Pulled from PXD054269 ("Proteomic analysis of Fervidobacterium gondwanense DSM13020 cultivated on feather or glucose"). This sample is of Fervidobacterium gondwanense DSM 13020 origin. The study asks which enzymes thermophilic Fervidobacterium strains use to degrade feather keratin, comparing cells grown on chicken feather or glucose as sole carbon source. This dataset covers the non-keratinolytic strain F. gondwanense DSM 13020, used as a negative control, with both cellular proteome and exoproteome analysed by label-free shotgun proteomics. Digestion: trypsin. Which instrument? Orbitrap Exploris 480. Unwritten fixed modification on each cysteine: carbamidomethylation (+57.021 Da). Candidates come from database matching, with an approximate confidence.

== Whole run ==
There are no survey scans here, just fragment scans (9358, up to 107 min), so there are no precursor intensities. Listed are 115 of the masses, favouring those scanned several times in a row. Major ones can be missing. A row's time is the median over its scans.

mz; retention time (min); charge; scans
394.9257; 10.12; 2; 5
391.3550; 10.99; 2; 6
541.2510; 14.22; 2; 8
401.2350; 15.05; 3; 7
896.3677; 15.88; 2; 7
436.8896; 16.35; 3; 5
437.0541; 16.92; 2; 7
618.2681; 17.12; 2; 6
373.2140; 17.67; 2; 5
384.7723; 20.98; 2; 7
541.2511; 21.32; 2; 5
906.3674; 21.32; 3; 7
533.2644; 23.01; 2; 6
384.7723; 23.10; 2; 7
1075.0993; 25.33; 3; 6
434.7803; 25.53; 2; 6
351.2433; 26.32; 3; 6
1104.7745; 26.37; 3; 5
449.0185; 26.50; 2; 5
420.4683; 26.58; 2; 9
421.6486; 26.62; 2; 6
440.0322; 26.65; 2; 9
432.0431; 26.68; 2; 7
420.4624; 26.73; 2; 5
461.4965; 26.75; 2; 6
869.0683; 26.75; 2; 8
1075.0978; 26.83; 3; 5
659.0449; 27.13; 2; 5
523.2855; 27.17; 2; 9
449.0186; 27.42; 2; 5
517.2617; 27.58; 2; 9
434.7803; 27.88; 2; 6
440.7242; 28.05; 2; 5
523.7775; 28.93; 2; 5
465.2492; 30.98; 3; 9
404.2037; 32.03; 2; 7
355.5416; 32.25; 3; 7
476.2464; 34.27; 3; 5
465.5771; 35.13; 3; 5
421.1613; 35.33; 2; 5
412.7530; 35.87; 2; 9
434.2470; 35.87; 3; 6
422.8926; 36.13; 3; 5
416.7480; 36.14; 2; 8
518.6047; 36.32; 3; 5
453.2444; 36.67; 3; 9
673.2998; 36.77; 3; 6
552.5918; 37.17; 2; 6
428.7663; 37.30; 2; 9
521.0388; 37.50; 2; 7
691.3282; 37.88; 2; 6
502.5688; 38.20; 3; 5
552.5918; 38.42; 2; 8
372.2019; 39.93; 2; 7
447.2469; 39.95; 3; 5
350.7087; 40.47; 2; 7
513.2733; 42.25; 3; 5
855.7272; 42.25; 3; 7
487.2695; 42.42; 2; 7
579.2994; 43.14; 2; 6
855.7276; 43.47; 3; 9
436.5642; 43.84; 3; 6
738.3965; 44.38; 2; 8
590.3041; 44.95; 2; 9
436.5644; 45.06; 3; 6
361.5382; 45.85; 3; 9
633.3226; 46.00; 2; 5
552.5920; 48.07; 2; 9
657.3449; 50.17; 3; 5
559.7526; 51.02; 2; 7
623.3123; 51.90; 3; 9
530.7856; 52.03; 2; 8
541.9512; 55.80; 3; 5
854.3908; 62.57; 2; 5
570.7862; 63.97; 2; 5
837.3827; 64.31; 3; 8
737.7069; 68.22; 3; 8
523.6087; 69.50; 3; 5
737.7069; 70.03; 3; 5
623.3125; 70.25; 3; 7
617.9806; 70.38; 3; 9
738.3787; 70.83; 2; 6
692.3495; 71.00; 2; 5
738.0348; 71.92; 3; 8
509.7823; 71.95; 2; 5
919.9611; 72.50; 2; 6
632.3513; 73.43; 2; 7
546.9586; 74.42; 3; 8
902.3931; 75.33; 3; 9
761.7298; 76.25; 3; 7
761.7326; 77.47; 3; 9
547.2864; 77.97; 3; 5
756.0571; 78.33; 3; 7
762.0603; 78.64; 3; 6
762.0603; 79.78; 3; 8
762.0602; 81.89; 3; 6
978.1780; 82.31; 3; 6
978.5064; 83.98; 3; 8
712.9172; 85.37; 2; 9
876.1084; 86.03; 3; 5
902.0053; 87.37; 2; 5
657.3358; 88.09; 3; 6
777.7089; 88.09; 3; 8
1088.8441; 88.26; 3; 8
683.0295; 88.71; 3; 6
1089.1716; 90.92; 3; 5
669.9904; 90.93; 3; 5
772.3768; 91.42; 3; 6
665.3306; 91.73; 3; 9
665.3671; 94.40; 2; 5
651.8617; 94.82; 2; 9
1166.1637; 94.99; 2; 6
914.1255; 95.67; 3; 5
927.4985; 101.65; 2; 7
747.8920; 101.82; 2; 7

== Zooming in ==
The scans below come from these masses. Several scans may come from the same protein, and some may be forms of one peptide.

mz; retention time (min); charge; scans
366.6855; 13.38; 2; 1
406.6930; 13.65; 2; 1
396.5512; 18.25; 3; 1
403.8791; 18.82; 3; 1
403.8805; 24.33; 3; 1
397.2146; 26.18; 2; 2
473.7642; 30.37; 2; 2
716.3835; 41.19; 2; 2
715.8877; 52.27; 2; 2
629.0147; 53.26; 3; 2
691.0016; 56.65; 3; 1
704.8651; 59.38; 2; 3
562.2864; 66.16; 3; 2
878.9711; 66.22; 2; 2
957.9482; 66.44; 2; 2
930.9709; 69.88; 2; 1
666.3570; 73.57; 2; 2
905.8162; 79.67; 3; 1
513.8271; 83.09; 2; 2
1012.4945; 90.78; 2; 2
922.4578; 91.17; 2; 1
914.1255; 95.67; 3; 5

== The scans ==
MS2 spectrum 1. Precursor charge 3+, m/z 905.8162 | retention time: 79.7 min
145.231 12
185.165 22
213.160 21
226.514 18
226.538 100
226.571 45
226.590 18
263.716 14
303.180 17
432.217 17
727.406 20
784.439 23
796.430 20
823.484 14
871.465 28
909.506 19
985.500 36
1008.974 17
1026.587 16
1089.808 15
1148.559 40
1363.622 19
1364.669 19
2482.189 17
Fragment matches:
  303.180 y3
  432.217 y4
  727.406 y7
  784.439 y8
  871.465 y9
  985.500 y10
  1148.559 y11
  213.160 b2
  1026.587 b10
  796.430 b8-H2O
  909.506 b9-H2O
  185.165 a2
Candidate peptides:
- VIVQESGTLVVNISQYNSGPVVEGAR (very likely)
Source protein: Ig-like domain-containing protein (SAMN02745226_01889, A0A1M7TDV6)

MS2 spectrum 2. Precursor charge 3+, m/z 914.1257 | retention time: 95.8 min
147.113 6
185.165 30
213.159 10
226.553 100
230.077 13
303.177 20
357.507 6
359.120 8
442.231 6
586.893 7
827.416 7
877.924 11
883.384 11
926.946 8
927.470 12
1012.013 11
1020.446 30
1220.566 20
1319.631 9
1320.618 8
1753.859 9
Fragment matches:
  303.177 y2
  883.384 y7
  1020.446 y8
  1220.566 y10
  1319.631 y11
  1753.859 y15
  1012.013 y18++
  213.159 b2
  442.231 b4
  185.165 a2
  230.077 int(ND)
  359.120 int(NDE)
Candidate peptides:
- VLNDEFGIVTGYLVTVHSYTNDQR (very likely)
Source protein: Glyceraldehyde-3-phosphate dehydrogenase (SAMN02745226_01588, A0A1M7T5U4)

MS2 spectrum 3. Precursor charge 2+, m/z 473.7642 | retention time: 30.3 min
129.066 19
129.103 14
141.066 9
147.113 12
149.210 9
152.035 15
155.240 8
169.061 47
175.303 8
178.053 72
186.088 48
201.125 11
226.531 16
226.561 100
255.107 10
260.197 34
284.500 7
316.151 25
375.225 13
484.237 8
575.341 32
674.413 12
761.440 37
Fragment matches:
  147.113 y1
  260.197 y2
  375.225 y3
  575.341 y5
  674.413 y6
  761.440 y7
  186.088 b2
  129.103 y1-H2O
  169.061 b2-NH3
  255.107 b3-H2O
  201.125 int(VT)
  316.151 int(TVD)
Candidate peptides:
- GQSVTVDLK (near certain)
Source protein: Ig-like domain-containing protein (SAMN02745226_01889, A0A1M7TDV6)

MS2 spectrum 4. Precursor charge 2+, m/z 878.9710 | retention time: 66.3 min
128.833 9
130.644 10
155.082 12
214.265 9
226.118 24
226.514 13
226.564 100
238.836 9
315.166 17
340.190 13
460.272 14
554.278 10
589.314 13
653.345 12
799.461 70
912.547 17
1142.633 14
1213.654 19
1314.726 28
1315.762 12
Fragment matches:
  460.272 y4
  589.314 y5
  799.461 y7
  912.547 y8
  1142.633 y10
  1213.654 y11
  1314.726 y12
  315.166 b4
  155.082 b2-H2O
  226.118 b3-H2O
Candidate peptides:
- ATAAQTATEIPIEVDVK (near certain)
Source protein: Ig-like domain-containing protein (SAMN02745226_01889, A0A1M7TDV6)

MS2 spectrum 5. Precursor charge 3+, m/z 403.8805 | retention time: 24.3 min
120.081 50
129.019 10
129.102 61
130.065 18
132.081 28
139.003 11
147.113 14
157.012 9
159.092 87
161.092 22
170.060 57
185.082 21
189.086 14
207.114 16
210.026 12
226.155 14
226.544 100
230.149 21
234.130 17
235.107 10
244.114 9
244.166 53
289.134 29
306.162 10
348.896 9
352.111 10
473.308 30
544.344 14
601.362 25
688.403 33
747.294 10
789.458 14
Fragment matches:
  147.113 y1
  244.166 y2
  473.308 y4
  544.344 y5
  601.362 y6
  688.403 y7
  789.458 y8
  129.102 y1-H2O
  226.155 y2-H2O
  306.162 a2
  120.081 imm F
  159.092 imm W
Candidate peptides:
- WFSTSGATKPK (near certain)
Source protein: Ig-like domain-containing protein (SAMN02745226_01889, A0A1M7TDV6)

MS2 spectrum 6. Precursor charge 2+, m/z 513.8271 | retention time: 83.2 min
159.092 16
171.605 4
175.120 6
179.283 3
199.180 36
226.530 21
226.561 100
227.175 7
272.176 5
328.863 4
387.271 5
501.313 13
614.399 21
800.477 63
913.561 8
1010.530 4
Fragment matches:
  175.120 y1
  387.271 y3
  501.313 y4
  614.399 y5
  800.477 y6
  913.561 y7
  227.175 b2
  199.180 a2
  159.092 imm W
Candidate peptides:
- IIWLNIVR (near certain)
Source protein: Ig-like domain-containing protein (SAMN02745226_01889, A0A1M7TDV6)

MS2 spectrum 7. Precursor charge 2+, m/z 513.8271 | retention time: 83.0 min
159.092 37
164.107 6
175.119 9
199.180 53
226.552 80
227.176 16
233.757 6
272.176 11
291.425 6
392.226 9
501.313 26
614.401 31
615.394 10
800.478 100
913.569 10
The same precursor as scan 6 and at about the same time. Shared peaks include that scan's b2, y1, y4, y5, y6 and y7.
Fragment matches:
  175.119 y1
  501.313 y4
  614.401 y5
  800.478 y6
  913.569 y7
  227.176 b2
  392.226 y6-NH3++
  199.180 a2
  159.092 imm W
Candidate peptides:
- IIWLNIVR (near certain)
Source protein: Ig-like domain-containing protein (SAMN02745226_01889, A0A1M7TDV6)

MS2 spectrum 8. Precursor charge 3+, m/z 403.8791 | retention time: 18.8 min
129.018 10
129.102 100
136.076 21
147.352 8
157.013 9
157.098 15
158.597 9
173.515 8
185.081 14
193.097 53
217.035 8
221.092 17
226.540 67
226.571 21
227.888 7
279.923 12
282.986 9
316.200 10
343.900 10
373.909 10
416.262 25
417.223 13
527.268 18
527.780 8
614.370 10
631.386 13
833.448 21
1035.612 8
Fragment matches:
  416.262 y4
  631.386 y6
  316.200 y6++
  833.448 y8
  417.223 y8++
  527.268 y10++
  157.098 b2
  614.370 y6-NH3
  129.102 a2
  193.097 int(GY-CO)
  221.092 int(GY)
  136.076 imm Y
Candidate peptides:
- GVGYSDSKGIAR (very likely)
Source protein: Ig-like domain-containing protein (SAMN02745226_01889, A0A1M7TDV6)

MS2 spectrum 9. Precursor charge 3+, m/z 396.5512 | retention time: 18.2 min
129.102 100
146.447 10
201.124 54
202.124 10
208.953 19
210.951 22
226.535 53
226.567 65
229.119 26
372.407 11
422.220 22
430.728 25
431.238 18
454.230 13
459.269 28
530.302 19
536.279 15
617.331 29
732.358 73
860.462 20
Fragment matches:
  459.269 y4
  530.302 y5
  617.331 y6
  732.358 y7
  860.462 y8
  430.728 y8++
  229.119 b2
  422.220 y8-NH3++
  536.279 y10-NH3++
  201.124 a2
  202.124 a2 M+1
Candidate peptides:
- VEVKDSAGNLR (near certain)
Source protein: Ig-like domain-containing protein (SAMN02745226_01889, A0A1M7TDV6)

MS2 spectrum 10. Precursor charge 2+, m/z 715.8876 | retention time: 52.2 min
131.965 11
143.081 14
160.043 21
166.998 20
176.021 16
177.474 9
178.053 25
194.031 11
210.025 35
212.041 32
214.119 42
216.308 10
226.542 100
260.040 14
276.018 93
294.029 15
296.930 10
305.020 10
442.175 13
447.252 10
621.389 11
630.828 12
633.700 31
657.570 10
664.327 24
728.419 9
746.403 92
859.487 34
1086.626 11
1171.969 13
Fragment matches:
  447.252 y5
  746.403 y8
  859.487 y9
  1086.626 y11
  143.081 b2
  214.119 b3
  442.175 b5-NH3
Candidate peptides:
- AAAMNIIPTTTGAAK (very likely)
Source protein: Glyceraldehyde-3-phosphate dehydrogenase (SAMN02745226_01588, A0A1M7T5U4)

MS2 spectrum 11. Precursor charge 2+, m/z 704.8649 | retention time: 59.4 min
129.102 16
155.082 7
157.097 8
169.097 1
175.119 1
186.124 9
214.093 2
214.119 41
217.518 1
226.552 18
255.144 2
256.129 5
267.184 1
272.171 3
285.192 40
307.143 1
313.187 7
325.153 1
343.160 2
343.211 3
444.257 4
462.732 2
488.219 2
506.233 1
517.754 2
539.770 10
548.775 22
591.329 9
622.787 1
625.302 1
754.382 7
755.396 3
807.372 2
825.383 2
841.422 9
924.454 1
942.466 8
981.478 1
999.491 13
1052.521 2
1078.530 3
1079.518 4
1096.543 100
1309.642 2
Fragment matches:
  175.119 y1
  272.171 y2
  343.211 y3
  444.257 y4
  591.329 y5
  754.382 y6
  841.422 y7
  942.466 y8
  999.491 y9
  1096.543 y10
  548.775 y10++
  157.097 b2
  214.119 b3
  313.187 b4
  255.144 y2-NH3
  924.454 y8-H2O
  462.732 y8-H2O++
  981.478 y9-H2O
  1078.530 y10-H2O
  1079.518 y10-NH3
  539.770 y10-H2O++
  129.102 a2
  186.124 a3
  285.192 a4
  155.082 int(PG)
  169.097 int(AP)
  256.129 int(PGT)
  343.160 int(PGTS)
Candidate peptides:
- VGGVPGTSYFTAPR (near certain)
Source protein: Ig-like domain-containing protein (SAMN02745226_01889, A0A1M7TDV6)

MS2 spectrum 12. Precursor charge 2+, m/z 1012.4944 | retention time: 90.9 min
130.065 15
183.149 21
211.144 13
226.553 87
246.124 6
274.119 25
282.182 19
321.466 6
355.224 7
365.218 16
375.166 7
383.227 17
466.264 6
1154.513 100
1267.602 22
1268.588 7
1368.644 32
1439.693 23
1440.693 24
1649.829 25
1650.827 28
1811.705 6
Fragment matches:
  1154.513 y8
  1267.602 y9
  1368.644 y10
  1439.693 y11
  1649.829 y13
  274.119 b2
  375.166 b3
  246.124 a2
  183.149 int(PI-CO)
  211.144 int(PI)
  282.182 int(PIA)
  383.227 int(TPIA)
  1440.693 y11 M+1
  1650.827 y13 M+1
Candidate peptides:
- SWTPIATLPETYYYYR (very likely)
Source protein: Ig-like domain-containing protein (SAMN02745226_01889, A0A1M7TDV6)

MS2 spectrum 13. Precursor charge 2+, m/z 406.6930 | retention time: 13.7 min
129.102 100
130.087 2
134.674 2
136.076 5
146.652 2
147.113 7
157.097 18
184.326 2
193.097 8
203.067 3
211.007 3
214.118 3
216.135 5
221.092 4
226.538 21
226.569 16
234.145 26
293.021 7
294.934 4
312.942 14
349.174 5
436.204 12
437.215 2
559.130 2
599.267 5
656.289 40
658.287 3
Against scan 8, this peptide measures about 397.24 Da lighter. Shared peaks include that scan's b2. Moved by the same mass: scan 8's y6 to 234.145 (y2 here), y8 to 436.204 (y4 here).
Fragment matches:
  147.113 y1
  234.145 y2
  349.174 y3
  436.204 y4
  599.267 y5
  656.289 y6
  157.097 b2
  214.118 b3
  130.087 y1-NH3
  216.135 y2-H2O
  129.102 a2
  193.097 int(GY-CO)
  203.067 int(SD)
  221.092 int(GY)
  136.076 imm Y
Candidate peptides:
- GVGYSDSK (near certain)
Source protein: Ig-like domain-containing protein (SAMN02745226_01889, A0A1M7TDV6)

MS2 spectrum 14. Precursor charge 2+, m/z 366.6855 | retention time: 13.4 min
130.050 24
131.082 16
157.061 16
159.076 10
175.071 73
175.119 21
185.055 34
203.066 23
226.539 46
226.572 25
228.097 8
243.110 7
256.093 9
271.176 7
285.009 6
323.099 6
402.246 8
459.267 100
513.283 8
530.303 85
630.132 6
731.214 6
Fragment matches:
  175.119 y1
  402.246 y3
  459.267 y4
  530.303 y5
  203.066 b2
  271.176 y2-NH3
  185.055 b2-H2O
  256.093 b3-H2O
  175.071 a2
  131.082 int(SA-CO)
  159.076 int(SA)
  243.110 int(AGN)
Candidate peptides:
- DSAGNLR (near certain)
Source protein: Ig-like domain-containing protein (SAMN02745226_01889, A0A1M7TDV6)

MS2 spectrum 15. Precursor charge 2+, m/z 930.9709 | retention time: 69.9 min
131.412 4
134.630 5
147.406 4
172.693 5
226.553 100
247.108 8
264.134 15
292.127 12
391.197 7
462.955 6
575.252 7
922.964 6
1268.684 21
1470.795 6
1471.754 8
Fragment matches:
  1268.684 y11
  292.127 b2
  391.197 b3
  575.252 b5-H2O
  264.134 a2
Candidate peptides:
- QYVSDPDNNLDQIVLK (toss-up)
Source protein: Ig-like domain-containing protein (SAMN02745226_01889, A0A1M7TDV6), if the peptide is right

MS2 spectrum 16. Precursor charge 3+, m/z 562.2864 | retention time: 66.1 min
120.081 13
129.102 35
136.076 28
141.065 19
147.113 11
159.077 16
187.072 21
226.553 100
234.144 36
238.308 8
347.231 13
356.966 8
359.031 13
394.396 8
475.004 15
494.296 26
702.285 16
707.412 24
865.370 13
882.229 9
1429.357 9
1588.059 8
Fragment matches:
  147.113 y1
  234.144 y2
  347.231 y3
  494.296 y4
  707.412 y6
  187.072 b2
  702.285 b6
  865.370 b7
  129.102 y1-H2O
  159.077 a2
  120.081 imm F
  136.076 imm Y
Candidate peptides:
- ADEEKEYLNVFISK (near certain)
Source protein: Ig-like domain-containing protein (SAMN02745226_01889, A0A1M7TDV6)

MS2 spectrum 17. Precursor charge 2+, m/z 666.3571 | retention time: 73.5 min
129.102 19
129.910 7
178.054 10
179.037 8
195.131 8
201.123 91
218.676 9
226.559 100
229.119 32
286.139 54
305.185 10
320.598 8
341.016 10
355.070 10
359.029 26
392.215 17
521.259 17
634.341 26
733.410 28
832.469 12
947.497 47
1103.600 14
Fragment matches:
  305.185 y3
  392.215 y4
  521.259 y5
  634.341 y6
  733.410 y7
  832.469 y8
  947.497 y9
  1103.600 y11
  229.119 b2
  286.139 b3
  129.102 y1-H2O
  201.123 a2
Candidate peptides:
- DLGVDVVIESTGK (near certain)
Source protein: Glyceraldehyde-3-phosphate dehydrogenase (SAMN02745226_01588, A0A1M7T5U4)

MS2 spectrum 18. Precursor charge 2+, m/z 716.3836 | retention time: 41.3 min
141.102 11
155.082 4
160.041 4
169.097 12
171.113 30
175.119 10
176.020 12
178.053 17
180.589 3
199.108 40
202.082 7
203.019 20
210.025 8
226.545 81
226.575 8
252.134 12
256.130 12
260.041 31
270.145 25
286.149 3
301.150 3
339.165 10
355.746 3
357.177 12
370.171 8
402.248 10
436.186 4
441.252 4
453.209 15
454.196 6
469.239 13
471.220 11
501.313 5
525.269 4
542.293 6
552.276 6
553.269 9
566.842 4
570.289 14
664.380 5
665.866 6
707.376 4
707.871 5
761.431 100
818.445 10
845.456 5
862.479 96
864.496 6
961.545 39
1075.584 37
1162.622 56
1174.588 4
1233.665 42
Fragment matches:
  175.119 y1
  402.248 y3
  501.313 y4
  664.380 y5
  761.431 y6
  862.479 y7
  961.545 y8
  1075.584 y9
  1162.622 y10
  1233.665 y11
  665.866 y12++
  199.108 b2
  270.145 b3
  357.177 b4
  471.220 b5
  570.289 b6
  286.149 y2-NH3
  845.456 y7-NH3
  252.134 b3-H2O
  339.165 b4-H2O
  453.209 b5-H2O
  454.196 b5-NH3
  552.276 b6-H2O
  171.113 a2
  542.293 a6
  707.376 precursor-H2O++
  707.871 precursor-NH3++
  141.102 int(PA-CO)
  169.097 int(PA)
  202.082 int(SN)
  256.130 int(PAS)
  301.150 int(SNV)
  370.171 int(PASN)
  469.239 int(PASNV)
Candidate peptides:
- TPASNVTPYVVQR (near certain)
Source protein: Ig-like domain-containing protein (SAMN02745226_01889, A0A1M7TDV6)

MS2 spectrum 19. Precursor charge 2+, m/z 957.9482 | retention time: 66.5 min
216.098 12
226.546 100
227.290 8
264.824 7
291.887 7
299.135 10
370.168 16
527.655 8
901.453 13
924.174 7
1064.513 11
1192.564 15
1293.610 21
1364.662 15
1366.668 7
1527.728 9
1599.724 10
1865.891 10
Fragment matches:
  901.453 y7
  1064.513 y8
  1192.564 y9
  1293.610 y10
  1364.662 y11
  1527.728 y12
  216.098 b2
  299.135 b3-H2O
  370.168 b4-H2O
Candidate peptides:
- NTTAYATQYDLYAYTR (very likely)
Source protein: Ig-like domain-containing protein (SAMN02745226_01889, A0A1M7TDV6)

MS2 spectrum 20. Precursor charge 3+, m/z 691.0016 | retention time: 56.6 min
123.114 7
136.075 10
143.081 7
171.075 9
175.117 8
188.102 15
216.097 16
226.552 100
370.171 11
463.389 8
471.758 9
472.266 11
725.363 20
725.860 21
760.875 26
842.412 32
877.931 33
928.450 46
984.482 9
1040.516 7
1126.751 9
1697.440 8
Fragment matches:
  175.117 y1
  471.758 y7++
  725.363 y11++
  760.875 y12++
  842.412 y13++
  877.931 y14++
  928.450 y15++
  216.097 b2
  1040.516 y8-NH3
  370.171 b4-H2O
  188.102 a2
  136.075 imm Y
  725.860 y11++ M+1
Candidate peptides:
- NTTAYATQYDLYAYTRR (very likely)
Source protein: Ig-like domain-containing protein (SAMN02745226_01889, A0A1M7TDV6)

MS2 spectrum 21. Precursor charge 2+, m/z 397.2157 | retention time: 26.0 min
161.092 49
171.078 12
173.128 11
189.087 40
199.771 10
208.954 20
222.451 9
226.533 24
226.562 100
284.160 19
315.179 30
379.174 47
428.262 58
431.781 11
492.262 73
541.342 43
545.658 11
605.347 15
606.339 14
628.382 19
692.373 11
Fragment matches:
  379.174 y3
  492.262 y4
  605.347 y5
  692.373 y6
  189.087 b2
  315.179 y3-CH4SO
  428.262 y4-CH4SO
  628.382 y6-CH4SO
  171.078 b2-H2O
  284.160 b3-H2O
  161.092 a2
Candidate peptides:
- TSILGM[+15.9949]R (near certain)
Source protein: Ig-like domain-containing protein (SAMN02745226_01889, A0A1M7TDV6)

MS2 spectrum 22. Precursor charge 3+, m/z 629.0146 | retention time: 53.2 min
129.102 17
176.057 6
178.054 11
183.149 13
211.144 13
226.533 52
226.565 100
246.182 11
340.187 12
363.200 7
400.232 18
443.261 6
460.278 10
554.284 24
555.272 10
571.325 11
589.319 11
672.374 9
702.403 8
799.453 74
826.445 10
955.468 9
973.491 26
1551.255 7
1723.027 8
Relative to scan 4, this peptide measures about 128.09 Da heavier. Shared peaks include scan 4's y4, y5 and y7. Moved by the same mass: that scan's b4 to 443.261 (b5 here).
Fragment matches:
  246.182 y2
  460.278 y4
  589.319 y5
  702.403 y6
  799.453 y7
  400.232 y7++
  443.261 b5
  571.325 b6
  672.374 b7
  973.491 b10
  129.102 y1-H2O
  363.200 b8-H2O++
  826.445 b9-H2O
  183.149 int(IP-CO)
  211.144 int(IP)
  340.187 int(EIP)
  554.284 int(PIEVD)
Candidate peptides:
- KATAAQTATEIPIEVDVK (near certain)
Source protein: Ig-like domain-containing protein (SAMN02745226_01889, A0A1M7TDV6)

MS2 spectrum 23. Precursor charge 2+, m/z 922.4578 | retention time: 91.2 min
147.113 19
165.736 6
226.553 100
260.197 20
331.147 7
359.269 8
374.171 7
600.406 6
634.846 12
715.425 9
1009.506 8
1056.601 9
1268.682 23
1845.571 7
Fragment matches:
  147.113 y1
  260.197 y2
  359.269 y3
  600.406 y5
  715.425 y6
  1056.601 y9
  1268.682 y11
  634.846 y11++
  374.171 b3
Candidate peptides:
- [-17.0265]-QYVSDPDNNLDQIVLK (near certain)
Source protein: Ig-like domain-containing protein (SAMN02745226_01889, A0A1M7TDV6)

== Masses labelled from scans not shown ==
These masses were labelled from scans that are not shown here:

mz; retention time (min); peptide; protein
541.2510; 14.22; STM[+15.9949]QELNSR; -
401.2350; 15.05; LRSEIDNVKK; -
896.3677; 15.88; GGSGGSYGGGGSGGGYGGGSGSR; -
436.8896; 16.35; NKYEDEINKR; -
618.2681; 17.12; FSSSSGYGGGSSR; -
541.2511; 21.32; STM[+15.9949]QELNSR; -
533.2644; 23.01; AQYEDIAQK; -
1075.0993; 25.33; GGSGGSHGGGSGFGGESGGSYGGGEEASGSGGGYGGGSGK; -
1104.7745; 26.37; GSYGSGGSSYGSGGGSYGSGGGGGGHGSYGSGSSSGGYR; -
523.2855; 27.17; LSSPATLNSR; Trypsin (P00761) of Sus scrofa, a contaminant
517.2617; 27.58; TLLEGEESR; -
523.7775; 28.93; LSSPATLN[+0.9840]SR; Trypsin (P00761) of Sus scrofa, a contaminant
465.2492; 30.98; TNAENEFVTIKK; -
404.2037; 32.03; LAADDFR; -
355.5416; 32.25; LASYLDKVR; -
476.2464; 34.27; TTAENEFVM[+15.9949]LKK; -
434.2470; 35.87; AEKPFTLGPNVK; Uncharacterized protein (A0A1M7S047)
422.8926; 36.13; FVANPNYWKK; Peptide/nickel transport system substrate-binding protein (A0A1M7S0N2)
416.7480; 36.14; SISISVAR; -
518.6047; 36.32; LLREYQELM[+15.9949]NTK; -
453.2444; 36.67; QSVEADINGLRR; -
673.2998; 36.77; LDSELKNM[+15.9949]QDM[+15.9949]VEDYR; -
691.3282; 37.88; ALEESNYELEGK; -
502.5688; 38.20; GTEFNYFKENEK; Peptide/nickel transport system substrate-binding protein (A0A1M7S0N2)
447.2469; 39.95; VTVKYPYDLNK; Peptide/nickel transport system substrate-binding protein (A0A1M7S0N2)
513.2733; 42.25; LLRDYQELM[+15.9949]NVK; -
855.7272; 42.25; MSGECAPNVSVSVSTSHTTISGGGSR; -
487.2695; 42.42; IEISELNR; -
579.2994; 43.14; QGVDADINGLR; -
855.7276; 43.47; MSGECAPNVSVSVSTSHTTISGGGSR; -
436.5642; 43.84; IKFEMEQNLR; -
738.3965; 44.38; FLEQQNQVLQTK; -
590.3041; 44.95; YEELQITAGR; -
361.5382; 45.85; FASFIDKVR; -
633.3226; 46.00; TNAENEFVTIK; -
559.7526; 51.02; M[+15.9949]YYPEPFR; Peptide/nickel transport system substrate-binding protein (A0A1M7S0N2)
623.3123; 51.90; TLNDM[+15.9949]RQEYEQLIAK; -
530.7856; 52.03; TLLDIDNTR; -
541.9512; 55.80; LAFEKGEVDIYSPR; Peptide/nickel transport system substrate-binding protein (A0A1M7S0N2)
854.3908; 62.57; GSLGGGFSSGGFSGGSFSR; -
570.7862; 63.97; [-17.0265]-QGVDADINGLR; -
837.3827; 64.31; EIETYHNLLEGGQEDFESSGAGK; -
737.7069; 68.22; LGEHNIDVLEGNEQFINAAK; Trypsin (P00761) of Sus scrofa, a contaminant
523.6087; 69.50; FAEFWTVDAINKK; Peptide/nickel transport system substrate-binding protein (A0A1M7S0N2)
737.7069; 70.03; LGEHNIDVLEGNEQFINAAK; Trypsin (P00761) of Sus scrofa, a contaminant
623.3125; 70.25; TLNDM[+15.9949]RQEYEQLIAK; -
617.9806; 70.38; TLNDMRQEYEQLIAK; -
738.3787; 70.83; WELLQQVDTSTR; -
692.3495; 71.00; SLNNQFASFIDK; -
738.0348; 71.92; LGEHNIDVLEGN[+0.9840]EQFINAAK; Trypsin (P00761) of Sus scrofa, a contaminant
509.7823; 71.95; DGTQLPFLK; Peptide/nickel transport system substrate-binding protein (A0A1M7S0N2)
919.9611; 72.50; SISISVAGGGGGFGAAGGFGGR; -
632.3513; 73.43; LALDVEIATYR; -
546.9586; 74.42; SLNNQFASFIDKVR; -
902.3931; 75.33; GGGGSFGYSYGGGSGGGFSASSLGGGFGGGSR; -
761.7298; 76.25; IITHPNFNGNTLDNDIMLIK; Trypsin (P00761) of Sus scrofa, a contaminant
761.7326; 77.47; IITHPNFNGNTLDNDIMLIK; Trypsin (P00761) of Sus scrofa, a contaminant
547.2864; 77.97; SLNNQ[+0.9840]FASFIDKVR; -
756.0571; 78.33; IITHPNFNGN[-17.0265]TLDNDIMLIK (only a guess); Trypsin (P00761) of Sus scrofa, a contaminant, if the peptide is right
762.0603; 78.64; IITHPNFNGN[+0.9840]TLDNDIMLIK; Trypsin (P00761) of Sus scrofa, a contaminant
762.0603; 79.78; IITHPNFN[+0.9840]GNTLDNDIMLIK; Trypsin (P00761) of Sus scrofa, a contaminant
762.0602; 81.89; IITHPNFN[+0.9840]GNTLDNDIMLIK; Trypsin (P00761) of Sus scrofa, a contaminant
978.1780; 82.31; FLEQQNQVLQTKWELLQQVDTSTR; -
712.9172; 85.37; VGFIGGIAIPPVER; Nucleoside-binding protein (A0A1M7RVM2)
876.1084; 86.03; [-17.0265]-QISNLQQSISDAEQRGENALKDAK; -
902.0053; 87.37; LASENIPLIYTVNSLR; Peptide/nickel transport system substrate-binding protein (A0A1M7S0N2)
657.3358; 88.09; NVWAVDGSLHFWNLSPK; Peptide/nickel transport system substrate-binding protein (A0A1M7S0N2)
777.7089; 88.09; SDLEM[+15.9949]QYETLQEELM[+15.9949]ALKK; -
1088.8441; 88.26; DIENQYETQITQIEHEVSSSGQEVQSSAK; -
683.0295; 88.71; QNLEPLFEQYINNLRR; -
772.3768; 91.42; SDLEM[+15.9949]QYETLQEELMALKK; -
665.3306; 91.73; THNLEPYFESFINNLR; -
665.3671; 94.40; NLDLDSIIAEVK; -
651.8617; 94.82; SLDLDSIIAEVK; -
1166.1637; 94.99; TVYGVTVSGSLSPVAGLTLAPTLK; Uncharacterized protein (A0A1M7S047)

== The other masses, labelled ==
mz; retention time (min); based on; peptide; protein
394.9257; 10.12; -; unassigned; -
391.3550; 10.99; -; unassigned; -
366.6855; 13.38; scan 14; DSAGNLR; Ig-like domain-containing protein (A0A1M7TDV6)
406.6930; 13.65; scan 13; GVGYSDSK; Ig-like domain-containing protein (A0A1M7TDV6)
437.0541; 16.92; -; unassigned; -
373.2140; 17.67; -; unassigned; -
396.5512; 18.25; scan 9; VEVKDSAGNLR; Ig-like domain-containing protein (A0A1M7TDV6)
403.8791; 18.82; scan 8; GVGYSDSKGIAR; Ig-like domain-containing protein (A0A1M7TDV6)
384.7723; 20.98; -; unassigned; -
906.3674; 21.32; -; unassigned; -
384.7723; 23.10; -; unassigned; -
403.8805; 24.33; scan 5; WFSTSGATKPK; Ig-like domain-containing protein (A0A1M7TDV6)
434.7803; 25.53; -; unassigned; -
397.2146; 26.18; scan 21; TSILGM[+15.9949]R; Ig-like domain-containing protein (A0A1M7TDV6)
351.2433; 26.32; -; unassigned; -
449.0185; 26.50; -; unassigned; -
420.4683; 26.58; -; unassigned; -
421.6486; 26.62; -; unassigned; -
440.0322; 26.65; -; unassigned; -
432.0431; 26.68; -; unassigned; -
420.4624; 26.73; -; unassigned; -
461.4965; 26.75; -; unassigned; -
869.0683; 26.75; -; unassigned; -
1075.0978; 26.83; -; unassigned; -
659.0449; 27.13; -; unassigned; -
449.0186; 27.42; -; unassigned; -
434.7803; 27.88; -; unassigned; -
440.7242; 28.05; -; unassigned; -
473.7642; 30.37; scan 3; GQSVTVDLK; Ig-like domain-containing protein (A0A1M7TDV6)
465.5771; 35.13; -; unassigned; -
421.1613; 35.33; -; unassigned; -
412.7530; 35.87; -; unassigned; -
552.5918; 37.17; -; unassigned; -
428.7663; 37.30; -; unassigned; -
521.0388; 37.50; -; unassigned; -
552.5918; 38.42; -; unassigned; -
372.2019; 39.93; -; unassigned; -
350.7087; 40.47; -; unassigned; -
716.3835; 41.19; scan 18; TPASNVTPYVVQR; Ig-like domain-containing protein (A0A1M7TDV6)
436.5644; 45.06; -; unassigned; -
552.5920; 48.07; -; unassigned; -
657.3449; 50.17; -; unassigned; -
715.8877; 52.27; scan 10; AAAMNIIPTTTGAAK; Glyceraldehyde-3-phosphate dehydrogenase (A0A1M7T5U4)
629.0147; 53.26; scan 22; KATAAQTATEIPIEVDVK; Ig-like domain-containing protein (A0A1M7TDV6)
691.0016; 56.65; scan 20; NTTAYATQYDLYAYTRR; Ig-like domain-containing protein (A0A1M7TDV6)
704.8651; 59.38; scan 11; VGGVPGTSYFTAPR; Ig-like domain-containing protein (A0A1M7TDV6)
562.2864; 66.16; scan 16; ADEEKEYLNVFISK; Ig-like domain-containing protein (A0A1M7TDV6)
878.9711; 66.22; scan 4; ATAAQTATEIPIEVDVK; Ig-like domain-containing protein (A0A1M7TDV6)
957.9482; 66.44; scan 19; NTTAYATQYDLYAYTR; Ig-like domain-containing protein (A0A1M7TDV6)
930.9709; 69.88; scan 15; QYVSDPDNNLDQIVLK (uncertain); Ig-like domain-containing protein (A0A1M7TDV6), if the peptide is right
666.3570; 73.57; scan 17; DLGVDVVIESTGK; Glyceraldehyde-3-phosphate dehydrogenase (A0A1M7T5U4)
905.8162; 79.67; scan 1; VIVQESGTLVVNISQYNSGPVVEGAR; Ig-like domain-containing protein (A0A1M7TDV6)
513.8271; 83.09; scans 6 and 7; IIWLNIVR; Ig-like domain-containing protein (A0A1M7TDV6)
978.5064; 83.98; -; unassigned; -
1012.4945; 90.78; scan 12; SWTPIATLPETYYYYR; Ig-like domain-containing protein (A0A1M7TDV6)
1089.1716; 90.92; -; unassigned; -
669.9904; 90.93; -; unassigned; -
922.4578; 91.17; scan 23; [-17.0265]-QYVSDPDNNLDQIVLK; Ig-like domain-containing protein (A0A1M7TDV6)
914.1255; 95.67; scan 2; VLNDEFGIVTGYLVTVHSYTNDQR; Glyceraldehyde-3-phosphate dehydrogenase (A0A1M7T5U4)
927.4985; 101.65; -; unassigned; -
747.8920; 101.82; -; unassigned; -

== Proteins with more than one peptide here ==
- Scans 1, 3, 4, 5, 6, 7, 8, 9, 11, 12, 13, 14, 16, 18, 19, 20, 21, 22 and 23: 18 peptides of Ig-like domain-containing protein (SAMN02745226_01889, A0A1M7TDV6). These scans cover residues 46-70, 198-246, 251-264, 270-276, 291-308, 352-365, 404-441, 487-497 and 509-524 of its 742 residues. Scan 15 may belong here too.
- Scans 2, 10 and 17: 3 peptides of Glyceraldehyde-3-phosphate dehydrogenase (SAMN02745226_01588, A0A1M7T5U4). These scans cover residues 86-98, 161-184 and 198-212 of its 332 residues.